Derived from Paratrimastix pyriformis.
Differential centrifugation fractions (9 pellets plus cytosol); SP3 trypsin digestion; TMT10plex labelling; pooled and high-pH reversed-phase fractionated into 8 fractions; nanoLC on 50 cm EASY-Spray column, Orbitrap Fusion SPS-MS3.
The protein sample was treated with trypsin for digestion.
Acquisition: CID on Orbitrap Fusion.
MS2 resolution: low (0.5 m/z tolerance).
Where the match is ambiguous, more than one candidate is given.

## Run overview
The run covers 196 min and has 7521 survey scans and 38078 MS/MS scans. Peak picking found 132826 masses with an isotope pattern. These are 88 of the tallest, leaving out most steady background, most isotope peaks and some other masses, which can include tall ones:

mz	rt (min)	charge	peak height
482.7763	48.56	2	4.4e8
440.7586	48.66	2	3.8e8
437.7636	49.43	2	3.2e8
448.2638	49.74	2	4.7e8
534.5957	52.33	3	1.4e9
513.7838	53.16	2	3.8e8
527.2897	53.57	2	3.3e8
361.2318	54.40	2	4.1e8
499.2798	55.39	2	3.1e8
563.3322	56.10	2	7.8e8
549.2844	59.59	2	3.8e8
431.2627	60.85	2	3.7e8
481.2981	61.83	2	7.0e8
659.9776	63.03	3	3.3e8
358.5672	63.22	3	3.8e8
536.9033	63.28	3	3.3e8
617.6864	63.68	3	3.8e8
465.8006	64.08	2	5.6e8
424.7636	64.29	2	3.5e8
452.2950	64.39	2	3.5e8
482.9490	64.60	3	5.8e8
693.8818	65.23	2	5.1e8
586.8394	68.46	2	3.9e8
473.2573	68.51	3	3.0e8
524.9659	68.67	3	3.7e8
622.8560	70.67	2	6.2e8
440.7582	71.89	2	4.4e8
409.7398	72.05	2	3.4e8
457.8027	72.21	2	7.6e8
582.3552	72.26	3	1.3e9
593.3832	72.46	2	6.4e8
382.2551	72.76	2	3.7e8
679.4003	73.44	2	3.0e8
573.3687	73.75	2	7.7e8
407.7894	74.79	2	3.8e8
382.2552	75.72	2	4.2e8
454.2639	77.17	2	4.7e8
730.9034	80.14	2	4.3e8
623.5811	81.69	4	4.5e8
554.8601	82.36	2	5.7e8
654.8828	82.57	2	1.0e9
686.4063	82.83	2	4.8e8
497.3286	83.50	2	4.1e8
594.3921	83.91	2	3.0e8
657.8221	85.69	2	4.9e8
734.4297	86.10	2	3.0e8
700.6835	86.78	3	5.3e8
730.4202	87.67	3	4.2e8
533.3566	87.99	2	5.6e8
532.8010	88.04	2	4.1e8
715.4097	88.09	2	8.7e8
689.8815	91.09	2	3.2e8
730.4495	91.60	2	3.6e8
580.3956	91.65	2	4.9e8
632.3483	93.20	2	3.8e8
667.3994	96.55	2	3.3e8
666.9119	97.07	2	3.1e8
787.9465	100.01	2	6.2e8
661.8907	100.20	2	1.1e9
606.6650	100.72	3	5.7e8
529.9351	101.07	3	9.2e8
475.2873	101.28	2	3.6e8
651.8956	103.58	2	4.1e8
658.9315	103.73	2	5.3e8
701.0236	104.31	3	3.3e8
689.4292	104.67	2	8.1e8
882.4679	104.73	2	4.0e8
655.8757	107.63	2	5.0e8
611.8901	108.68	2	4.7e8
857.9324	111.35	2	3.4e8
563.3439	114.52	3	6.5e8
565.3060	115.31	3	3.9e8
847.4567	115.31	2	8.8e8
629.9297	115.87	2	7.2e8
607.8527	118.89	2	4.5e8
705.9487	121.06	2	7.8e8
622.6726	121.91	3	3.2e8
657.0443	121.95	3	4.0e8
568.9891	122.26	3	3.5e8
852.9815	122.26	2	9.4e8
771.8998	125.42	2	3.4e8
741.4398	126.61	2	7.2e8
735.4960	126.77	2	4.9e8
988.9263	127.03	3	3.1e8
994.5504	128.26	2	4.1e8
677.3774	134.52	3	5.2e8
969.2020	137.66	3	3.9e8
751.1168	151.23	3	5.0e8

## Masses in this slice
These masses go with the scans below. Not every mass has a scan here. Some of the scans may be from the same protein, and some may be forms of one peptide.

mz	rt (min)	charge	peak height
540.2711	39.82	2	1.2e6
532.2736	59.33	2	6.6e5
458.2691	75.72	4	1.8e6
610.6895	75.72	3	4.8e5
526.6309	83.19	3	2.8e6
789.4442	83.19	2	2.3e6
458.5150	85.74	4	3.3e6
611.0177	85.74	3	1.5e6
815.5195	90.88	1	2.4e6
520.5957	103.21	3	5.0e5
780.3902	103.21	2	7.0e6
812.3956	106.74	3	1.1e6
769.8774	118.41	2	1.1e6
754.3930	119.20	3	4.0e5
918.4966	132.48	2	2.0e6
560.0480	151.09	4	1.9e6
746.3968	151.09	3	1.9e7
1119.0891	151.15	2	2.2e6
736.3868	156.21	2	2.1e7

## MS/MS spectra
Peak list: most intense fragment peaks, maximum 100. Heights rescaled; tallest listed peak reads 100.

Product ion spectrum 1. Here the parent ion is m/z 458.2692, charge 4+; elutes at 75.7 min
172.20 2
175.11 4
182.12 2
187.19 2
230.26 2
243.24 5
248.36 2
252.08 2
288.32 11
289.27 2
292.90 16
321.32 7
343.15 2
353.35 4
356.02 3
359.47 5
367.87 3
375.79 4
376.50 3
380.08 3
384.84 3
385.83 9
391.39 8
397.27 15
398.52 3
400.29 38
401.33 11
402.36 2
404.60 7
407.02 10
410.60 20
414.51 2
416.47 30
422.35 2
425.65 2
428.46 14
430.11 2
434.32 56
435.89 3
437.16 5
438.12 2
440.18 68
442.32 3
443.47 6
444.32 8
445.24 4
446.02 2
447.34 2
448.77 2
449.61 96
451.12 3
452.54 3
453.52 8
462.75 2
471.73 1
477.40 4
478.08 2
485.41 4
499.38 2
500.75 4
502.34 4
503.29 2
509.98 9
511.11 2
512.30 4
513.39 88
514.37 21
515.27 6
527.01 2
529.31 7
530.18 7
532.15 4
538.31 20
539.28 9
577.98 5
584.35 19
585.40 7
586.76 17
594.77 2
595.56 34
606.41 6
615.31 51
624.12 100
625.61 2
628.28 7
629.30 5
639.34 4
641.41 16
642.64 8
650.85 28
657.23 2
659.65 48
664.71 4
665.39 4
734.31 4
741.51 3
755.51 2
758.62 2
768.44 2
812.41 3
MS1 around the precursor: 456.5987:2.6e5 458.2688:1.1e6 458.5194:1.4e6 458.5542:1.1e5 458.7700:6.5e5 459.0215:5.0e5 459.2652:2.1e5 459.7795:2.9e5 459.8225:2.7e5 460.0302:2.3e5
Top hit: (+229.16)-LGIAGNGLHEHTILR
Estimated probability: 99%
Protein: Glutamine synthetase (PAPYR_6825, A0ABQ8UJ02)
Ions assigned: y1 (175.11); y2 (288.32); b4++ (292.90); y10+++ (397.27); b2 (400.29); y3 (401.33); y3 iso1 (402.36); b7++ (407.02); y11+++ (416.47); y12+++ (440.18); y7++ (453.52); y4 (502.34); y4 iso1 (503.29); y8++ (509.98); b3 (513.39); b3 iso1 (514.37); y9++ (538.31); b4 (584.35); b4 iso1 (585.40); y10++ (595.56); y11++ (624.12); y5 (639.34); b5 (641.41); y12-NH3++ or y12-H2O++ (650.85); y12++ (659.65); b6 (755.51); b7 (812.41)

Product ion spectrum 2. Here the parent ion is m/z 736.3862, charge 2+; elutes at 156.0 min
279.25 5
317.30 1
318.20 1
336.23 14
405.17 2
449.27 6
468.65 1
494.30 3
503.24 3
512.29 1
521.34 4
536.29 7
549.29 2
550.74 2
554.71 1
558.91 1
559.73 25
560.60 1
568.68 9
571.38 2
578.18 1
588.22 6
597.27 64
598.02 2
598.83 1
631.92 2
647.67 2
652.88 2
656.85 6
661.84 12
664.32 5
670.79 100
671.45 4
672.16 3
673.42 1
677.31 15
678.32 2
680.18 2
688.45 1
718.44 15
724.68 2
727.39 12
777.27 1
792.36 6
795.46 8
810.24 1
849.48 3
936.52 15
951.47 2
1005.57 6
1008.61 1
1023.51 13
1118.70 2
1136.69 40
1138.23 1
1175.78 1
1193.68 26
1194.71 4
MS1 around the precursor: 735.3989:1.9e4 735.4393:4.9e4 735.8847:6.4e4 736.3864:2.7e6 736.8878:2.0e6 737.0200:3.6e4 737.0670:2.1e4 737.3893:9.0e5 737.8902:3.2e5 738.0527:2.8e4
Top hit: (+229.16)-SGFGVDGSSIGFL
Estimated probability: 99%
Protein: Glutamine synthetase (PAPYR_6825, A0ABQ8UJ02)
Ions assigned: y2 (279.25); y3 (336.23); y4 (449.27); b3-H2O (503.24); b3 (521.34); y5 (536.29); b5 (677.31); b5 iso1 (678.32); parent-H2O++ (727.39); b6 (792.36); y8 (795.46); b7 (849.48); b8 (936.52); b9-H2O (1005.57); b9 (1023.51); b10 (1136.69); b11 (1193.68); b11 iso1 (1194.71)

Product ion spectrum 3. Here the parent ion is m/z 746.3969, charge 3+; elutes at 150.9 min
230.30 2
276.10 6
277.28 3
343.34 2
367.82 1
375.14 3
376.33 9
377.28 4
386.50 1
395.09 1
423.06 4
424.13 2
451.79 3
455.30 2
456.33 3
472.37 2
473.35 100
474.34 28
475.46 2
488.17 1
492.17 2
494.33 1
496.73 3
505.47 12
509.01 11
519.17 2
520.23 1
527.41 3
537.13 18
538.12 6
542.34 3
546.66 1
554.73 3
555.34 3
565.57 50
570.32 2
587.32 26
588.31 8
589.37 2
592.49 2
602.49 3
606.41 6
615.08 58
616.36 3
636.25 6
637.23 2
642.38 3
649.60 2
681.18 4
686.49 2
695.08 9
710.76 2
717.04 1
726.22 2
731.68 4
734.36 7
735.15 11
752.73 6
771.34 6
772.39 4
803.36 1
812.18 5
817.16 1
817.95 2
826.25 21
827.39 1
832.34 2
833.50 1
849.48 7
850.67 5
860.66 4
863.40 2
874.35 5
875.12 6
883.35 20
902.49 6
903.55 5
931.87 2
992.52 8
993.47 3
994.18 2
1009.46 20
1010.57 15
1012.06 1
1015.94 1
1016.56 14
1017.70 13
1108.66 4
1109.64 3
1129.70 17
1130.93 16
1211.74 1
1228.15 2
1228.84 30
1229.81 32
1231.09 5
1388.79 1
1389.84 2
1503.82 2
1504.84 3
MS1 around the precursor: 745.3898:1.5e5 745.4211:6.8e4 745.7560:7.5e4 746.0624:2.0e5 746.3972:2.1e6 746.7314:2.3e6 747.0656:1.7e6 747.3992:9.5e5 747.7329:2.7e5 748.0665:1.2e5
Top hit: (+229.16)-LLADEMNLVC(+57.02)DFNPK(+229.16)
Estimated probability: 99%
Protein: Glutamine synthetase (PAPYR_6825, A0ABQ8UJ02)
Ions assigned: b1 (343.34); y1 (376.33); y2-H2O (455.30); y2 (473.35); y2 iso1 (474.34); y6++ (505.47); b7++ (509.01); b3 (527.41); y7++ (554.73); b8++ (565.57); y3 (587.32); y3 iso1 (588.31); b9++ (615.08); b4 (642.38); b10++ (695.08); y4 (734.36); b5 (771.34); b5 iso1 (772.39); b12++ (826.25); y5 (849.48); b13++ (883.35); b6 (902.49); y6-NH3 (992.52); y6-NH3 iso1 (993.47); y6 (1009.46); y6 iso1 (1010.57); b7 (1016.56); y7 (1108.66); y7 iso1 (1109.64); b8 (1129.70); b9 (1228.84)

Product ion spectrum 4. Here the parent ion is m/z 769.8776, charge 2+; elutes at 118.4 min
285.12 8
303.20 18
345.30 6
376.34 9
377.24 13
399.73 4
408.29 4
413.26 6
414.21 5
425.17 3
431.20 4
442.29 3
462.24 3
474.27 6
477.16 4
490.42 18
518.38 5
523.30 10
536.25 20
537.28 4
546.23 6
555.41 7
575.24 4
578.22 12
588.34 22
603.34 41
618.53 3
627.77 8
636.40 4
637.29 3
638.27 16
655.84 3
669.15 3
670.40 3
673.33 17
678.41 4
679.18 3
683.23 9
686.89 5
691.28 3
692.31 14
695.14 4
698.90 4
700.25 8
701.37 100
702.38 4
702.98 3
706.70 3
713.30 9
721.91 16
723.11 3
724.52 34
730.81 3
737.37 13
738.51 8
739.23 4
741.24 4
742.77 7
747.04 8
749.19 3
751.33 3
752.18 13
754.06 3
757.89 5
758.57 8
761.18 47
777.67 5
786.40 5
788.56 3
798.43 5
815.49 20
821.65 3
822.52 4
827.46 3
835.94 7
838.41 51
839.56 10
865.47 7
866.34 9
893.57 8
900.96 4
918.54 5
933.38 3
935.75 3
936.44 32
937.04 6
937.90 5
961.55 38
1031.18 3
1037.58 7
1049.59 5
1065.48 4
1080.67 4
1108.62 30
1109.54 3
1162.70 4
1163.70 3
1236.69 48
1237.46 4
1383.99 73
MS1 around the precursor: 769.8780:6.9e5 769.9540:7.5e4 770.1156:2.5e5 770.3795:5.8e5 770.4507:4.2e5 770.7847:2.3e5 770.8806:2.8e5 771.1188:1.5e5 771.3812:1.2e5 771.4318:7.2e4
Top hit: (+229.16)-DENIPYFQFH
Estimated probability: 99%
Protein: Glutamine synthetase (PAPYR_6825, A0ABQ8UJ02)
Ions assigned: y2 (303.20); b1 (345.30); y3-H2O (413.26); y3 (431.20); b2 (474.27); y4 (578.22); b3 (588.34); a4 (673.33); b4 (701.37); b4 iso1 (702.38); parent-H2O++ (761.18); b5 (798.43); y6 (838.41); y6 iso1 (839.56); b6 (961.55); y8 (1065.48); b7 (1108.62); b7 iso1 (1109.54); b8 (1236.69)

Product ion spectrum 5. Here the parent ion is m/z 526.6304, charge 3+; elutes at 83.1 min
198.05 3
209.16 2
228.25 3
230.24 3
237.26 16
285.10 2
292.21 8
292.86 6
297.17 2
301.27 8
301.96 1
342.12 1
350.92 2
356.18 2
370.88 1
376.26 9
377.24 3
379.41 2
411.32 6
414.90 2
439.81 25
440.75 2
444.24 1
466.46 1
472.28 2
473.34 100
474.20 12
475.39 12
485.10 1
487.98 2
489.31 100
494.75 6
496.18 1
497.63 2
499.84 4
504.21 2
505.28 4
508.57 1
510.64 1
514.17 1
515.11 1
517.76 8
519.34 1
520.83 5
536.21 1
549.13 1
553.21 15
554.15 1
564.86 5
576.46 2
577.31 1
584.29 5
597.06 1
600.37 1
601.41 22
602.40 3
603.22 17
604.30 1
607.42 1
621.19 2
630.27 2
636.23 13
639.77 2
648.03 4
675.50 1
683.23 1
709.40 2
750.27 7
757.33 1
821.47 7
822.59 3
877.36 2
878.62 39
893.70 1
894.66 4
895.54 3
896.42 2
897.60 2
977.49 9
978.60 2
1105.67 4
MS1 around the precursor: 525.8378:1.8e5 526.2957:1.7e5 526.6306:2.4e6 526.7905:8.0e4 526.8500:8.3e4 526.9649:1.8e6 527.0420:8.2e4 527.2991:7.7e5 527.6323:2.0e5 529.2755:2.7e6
Top hit: (+229.16)-M(+15.99)MLEAGVQPK(+229.16)
Estimated probability: 85%
Other contenders: (+229.16)-MM(+15.99)LEAGVQPK(+229.16) (10%)
Too few site-determining ions to place the modification firmly.
Protein: Glutamine synthetase (PAPYR_6825, A0ABQ8UJ02)
Ions assigned, assuming the first: y2++ (237.26); y3++ (301.27); y4++ (350.92); y1 (376.26); b1 (377.24); b5++ (411.32); b6++ (439.81); y2 (473.34); y2 iso1 (474.20); b7++ (489.31); b8++ (553.21); y3 (601.41); y3 iso1 (602.40); b3-H2O (603.22); b3-H2O iso1 (604.30); b4 (750.27); b5 (821.47); b5 iso1 (822.59); b6 (878.62); b7 (977.49); b7 iso1 (978.60); b8 (1105.67)

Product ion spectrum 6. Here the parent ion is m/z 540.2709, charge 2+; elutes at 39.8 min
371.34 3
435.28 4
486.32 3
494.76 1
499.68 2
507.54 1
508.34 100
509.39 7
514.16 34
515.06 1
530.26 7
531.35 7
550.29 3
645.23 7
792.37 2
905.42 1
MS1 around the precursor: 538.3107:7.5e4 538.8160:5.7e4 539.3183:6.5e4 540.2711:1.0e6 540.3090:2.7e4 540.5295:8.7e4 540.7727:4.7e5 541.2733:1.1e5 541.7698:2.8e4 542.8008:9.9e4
Top hit: (+229.16)-NADDM(+15.99)LR
Estimated probability: 90%
Protein: Glutamine synthetase (PAPYR_6825, A0ABQ8UJ02)
Ions assigned: y3 (435.28); b3 (530.26); y4 (550.29); b4 (645.23); b5 (792.37); b6 (905.42)

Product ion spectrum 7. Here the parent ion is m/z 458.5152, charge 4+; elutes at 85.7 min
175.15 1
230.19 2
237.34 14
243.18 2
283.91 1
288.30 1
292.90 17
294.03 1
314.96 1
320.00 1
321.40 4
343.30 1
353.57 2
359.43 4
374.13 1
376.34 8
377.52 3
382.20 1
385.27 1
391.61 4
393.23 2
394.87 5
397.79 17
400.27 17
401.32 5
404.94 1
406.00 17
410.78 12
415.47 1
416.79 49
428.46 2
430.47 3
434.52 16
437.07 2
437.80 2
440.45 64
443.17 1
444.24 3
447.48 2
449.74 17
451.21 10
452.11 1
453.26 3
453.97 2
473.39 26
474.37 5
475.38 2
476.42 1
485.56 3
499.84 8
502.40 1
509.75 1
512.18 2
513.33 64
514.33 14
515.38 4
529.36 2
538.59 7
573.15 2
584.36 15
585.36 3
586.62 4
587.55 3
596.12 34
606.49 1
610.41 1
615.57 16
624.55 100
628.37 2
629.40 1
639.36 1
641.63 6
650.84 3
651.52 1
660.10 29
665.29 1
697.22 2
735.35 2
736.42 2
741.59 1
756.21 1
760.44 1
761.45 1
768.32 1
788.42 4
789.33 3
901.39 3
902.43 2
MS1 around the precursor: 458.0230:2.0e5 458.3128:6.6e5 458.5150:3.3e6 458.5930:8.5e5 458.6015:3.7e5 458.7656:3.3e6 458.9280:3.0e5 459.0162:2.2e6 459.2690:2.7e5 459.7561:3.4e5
Against scan 1, the neutral mass is about 0.98 Da heavier. Shared peaks include that scan's b3, b4, b4++, y7++, y11++, y11+++, y12++ and y12+++.
Top hit: (+229.16)-LGIAGN(+0.98)GLHEHTILR
Estimated probability: 95%
Protein: Glutamine synthetase (PAPYR_6825, A0ABQ8UJ02)
Ions assigned: b4++ (292.90); y10+++ (397.79); b2 (400.27); y11+++ (416.79); y12+++ (440.45); y7++ (453.26); b3 (513.33); b3 iso1 (514.33); y9-H2O++ (529.36); b4 (584.36); b4 iso1 (585.36); y10++ (596.12); y11++ (624.55); y12-H2O++ (650.84); y12++ (660.10)

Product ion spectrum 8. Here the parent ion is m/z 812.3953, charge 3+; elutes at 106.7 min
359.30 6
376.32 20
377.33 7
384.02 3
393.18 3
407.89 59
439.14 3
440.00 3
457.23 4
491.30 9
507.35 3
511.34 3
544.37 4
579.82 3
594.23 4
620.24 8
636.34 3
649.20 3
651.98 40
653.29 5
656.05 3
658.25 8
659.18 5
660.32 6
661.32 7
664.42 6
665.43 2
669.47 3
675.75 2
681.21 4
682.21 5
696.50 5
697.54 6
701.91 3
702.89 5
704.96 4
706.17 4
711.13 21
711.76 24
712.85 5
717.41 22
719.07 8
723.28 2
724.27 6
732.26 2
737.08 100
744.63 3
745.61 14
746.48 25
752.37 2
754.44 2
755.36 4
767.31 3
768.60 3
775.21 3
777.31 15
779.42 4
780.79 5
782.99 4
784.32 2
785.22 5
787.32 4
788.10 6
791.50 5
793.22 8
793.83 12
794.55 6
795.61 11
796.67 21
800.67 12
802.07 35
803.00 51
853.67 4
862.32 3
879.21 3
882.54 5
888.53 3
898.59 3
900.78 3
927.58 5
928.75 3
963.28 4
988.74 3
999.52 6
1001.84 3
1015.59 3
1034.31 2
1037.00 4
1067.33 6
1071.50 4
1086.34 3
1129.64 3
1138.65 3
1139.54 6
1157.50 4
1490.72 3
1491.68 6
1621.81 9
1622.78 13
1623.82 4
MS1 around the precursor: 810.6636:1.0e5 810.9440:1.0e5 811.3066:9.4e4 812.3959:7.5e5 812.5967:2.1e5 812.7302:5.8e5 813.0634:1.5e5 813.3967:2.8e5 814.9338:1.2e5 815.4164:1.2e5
Top hit: (+229.16)-DGSYMDTASYTSLPPEDK(+229.16)
Estimated probability: 99%
Protein: Glutamine synthetase (PAPYR_6825, A0ABQ8UJ02)
Ions assigned: y1 (376.32); y1 iso1 (377.33); y5++ (407.89); y2 (491.30); y3 (620.24); b10-H2O++ (651.98); b11++ (711.76); y4 (717.41); y11++ (719.07); y6 (927.58); y6 iso1 (928.75); b7 (999.52); b9 (1157.50); b13 (1621.81)

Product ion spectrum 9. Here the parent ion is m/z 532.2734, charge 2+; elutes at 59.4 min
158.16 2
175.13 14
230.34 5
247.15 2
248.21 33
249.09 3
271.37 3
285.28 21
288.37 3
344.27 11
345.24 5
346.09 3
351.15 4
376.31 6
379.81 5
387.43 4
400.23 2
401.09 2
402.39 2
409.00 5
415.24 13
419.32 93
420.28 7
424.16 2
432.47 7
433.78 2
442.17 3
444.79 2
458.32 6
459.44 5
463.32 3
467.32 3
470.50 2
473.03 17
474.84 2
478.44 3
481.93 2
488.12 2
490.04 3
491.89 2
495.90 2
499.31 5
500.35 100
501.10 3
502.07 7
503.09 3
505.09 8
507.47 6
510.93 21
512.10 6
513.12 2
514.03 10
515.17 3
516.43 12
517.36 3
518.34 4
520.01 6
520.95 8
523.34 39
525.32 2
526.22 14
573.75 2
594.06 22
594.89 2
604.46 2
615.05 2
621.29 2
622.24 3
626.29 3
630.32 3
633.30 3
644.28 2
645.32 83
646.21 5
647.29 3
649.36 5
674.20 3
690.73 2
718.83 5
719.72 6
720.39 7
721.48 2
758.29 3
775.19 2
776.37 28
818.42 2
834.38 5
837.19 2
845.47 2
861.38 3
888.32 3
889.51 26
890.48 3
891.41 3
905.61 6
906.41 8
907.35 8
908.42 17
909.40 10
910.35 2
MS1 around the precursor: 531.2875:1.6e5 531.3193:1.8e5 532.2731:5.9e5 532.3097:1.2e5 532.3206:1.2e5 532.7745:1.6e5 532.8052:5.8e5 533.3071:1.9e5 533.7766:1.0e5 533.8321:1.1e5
Against scan 6, this peptide measures about 15.99 Da lighter. Shared peaks include scan 6's b4. Shifted by that mass: scan 6's b5 to 776.37, b6 to 889.51, y3 to 419.32.
Top hit: (+229.16)-NADDMLR
Estimated probability: 90%
Protein: Glutamine synthetase (PAPYR_6825, A0ABQ8UJ02)
Ions assigned: y1-NH3 (158.16); y1 (175.13); b1 (344.27); b2 (415.24); y3 (419.32); y3 iso1 (420.28); parent-H2O++ (523.34); b4 (645.32); b4 iso1 (646.21); y5 (649.36); y6 (720.39); y6 iso1 (721.48); b5 (776.37); b6 (889.51); b6 iso1 (890.48)

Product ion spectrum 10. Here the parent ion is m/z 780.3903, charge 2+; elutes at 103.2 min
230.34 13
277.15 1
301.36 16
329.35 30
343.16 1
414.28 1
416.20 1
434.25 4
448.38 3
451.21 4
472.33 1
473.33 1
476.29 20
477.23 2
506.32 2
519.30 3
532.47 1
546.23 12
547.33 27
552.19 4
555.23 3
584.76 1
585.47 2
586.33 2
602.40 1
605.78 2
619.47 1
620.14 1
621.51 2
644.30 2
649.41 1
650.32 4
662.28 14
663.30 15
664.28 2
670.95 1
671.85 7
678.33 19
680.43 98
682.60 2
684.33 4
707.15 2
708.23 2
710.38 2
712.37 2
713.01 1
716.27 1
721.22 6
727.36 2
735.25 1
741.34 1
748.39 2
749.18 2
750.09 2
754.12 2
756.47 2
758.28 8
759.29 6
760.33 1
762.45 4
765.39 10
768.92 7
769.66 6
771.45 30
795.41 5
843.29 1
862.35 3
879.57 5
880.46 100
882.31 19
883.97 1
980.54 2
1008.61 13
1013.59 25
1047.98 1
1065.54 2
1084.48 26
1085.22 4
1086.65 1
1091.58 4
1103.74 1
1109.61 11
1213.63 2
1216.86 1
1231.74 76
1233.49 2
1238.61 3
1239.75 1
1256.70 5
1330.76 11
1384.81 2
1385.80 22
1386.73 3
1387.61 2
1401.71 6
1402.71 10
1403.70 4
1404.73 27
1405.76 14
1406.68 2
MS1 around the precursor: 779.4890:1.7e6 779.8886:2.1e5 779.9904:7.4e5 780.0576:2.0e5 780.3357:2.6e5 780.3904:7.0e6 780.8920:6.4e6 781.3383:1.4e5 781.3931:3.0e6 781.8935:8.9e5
Top hit: (+229.16)-VFAMSDQTFER
Estimated probability: 99%
Protein: Glutamine synthetase (PAPYR_6825, A0ABQ8UJ02)
Ions assigned: a1 (301.36); b1 (329.35); y3-NH3 (434.25); a2 (448.38); y3 (451.21); b2 (476.29); b2 iso1 (477.23); a3 (519.30); b3 (547.33); y4 (552.19); a4 (650.32); y5-H2O (662.28); y5-NH3 (663.30); y5-NH3 iso1 (664.28); b4 (678.33); y5 (680.43); b5 (765.39); parent-H2O++ (771.45); y6 (795.41); b6-H2O (862.35); b6 (880.46); y7 (882.31); b7 (1008.61); y8 (1013.59); y9 (1084.48); b8-H2O (1091.58); b8 (1109.61); y10-H2O (1213.63); y10 (1231.74); b9-H2O (1238.61); b9 (1256.70); b10 (1385.80); b10 iso1 (1386.73)

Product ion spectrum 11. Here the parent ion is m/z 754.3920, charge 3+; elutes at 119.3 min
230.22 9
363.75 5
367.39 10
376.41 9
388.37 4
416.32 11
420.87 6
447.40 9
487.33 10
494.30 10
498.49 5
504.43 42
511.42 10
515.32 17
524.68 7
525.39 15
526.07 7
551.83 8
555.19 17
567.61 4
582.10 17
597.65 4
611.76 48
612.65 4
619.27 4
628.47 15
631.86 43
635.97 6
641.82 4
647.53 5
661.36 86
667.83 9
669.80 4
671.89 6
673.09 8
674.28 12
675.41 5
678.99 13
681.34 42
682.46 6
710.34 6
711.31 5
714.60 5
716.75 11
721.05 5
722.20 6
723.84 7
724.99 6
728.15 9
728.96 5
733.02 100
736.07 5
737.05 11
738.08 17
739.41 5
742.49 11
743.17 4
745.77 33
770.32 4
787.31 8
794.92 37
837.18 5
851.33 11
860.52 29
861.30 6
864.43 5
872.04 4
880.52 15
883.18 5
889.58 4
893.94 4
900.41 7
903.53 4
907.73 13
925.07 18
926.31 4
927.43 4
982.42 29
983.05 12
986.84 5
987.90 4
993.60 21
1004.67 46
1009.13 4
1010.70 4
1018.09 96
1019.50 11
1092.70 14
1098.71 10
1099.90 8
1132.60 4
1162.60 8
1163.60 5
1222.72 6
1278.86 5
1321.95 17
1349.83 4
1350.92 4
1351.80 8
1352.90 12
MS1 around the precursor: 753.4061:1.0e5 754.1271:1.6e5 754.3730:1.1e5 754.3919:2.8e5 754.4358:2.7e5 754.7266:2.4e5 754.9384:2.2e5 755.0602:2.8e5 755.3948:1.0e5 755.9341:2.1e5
Top hit: LLADEMNLVC(+57.02)DFNPK(+229.16)PR
Estimated probability: 99%
Protein: Glutamine synthetase (PAPYR_6825, A0ABQ8UJ02)
Ions assigned: y6++ (494.30); y8++ (631.86); y9++ (681.34); y16+++ (716.75); y10++ (738.08); b7-NH3 (770.32); b7 (787.31); y11++ (794.92); y12++ (860.52); b8 (900.41); y13++ (925.07); y15++ (1018.09)

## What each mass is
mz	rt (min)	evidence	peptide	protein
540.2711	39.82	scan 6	(+229.16)-NADDM(+15.99)LR	Glutamine synthetase (A0ABQ8UJ02)
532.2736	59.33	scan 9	(+229.16)-NADDMLR	Glutamine synthetase (A0ABQ8UJ02)
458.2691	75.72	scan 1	(+229.16)-LGIAGNGLHEHTILR	Glutamine synthetase (A0ABQ8UJ02)
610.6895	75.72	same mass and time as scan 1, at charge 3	(+229.16)-LGIAGNGLHEHTILR	Glutamine synthetase (A0ABQ8UJ02)
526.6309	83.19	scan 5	(+229.16)-M(+15.99)MLEAGVQPK(+229.16) (site uncertain)	Glutamine synthetase (A0ABQ8UJ02)
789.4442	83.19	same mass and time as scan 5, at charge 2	(+229.16)-M(+15.99)MLEAGVQPK(+229.16) (site uncertain)	Glutamine synthetase (A0ABQ8UJ02)
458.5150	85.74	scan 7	(+229.16)-LGIAGN(+0.98)GLHEHTILR	Glutamine synthetase (A0ABQ8UJ02)
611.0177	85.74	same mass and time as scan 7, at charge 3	(+229.16)-LGIAGN(+0.98)GLHEHTILR	Glutamine synthetase (A0ABQ8UJ02)
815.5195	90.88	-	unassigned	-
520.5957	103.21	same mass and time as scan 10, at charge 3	(+229.16)-VFAMSDQTFER	Glutamine synthetase (A0ABQ8UJ02)
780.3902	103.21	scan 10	(+229.16)-VFAMSDQTFER	Glutamine synthetase (A0ABQ8UJ02)
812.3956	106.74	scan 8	(+229.16)-DGSYMDTASYTSLPPEDK(+229.16)	Glutamine synthetase (A0ABQ8UJ02)
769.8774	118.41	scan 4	(+229.16)-DENIPYFQFH	Glutamine synthetase (A0ABQ8UJ02)
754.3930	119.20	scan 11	LLADEMNLVC(+57.02)DFNPK(+229.16)PR	Glutamine synthetase (A0ABQ8UJ02)
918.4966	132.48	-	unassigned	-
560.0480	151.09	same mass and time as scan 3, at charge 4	(+229.16)-LLADEMNLVC(+57.02)DFNPK(+229.16)	Glutamine synthetase (A0ABQ8UJ02)
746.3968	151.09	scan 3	(+229.16)-LLADEMNLVC(+57.02)DFNPK(+229.16)	Glutamine synthetase (A0ABQ8UJ02)
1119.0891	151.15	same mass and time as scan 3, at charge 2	(+229.16)-LLADEMNLVC(+57.02)DFNPK(+229.16)	Glutamine synthetase (A0ABQ8UJ02)
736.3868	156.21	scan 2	(+229.16)-SGFGVDGSSIGFL	Glutamine synthetase (A0ABQ8UJ02)

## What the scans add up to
- Scans 1, 2, 3, 4, 5, 6, 7, 8, 9, 10 and 11: 9 peptides of Glutamine synthetase (PAPYR_6825, A0ABQ8UJ02). These scans cover residues 23-32, 56-68, 145-162, 173-182, 205-211, 218-249 and 285-295 of its 435 residues.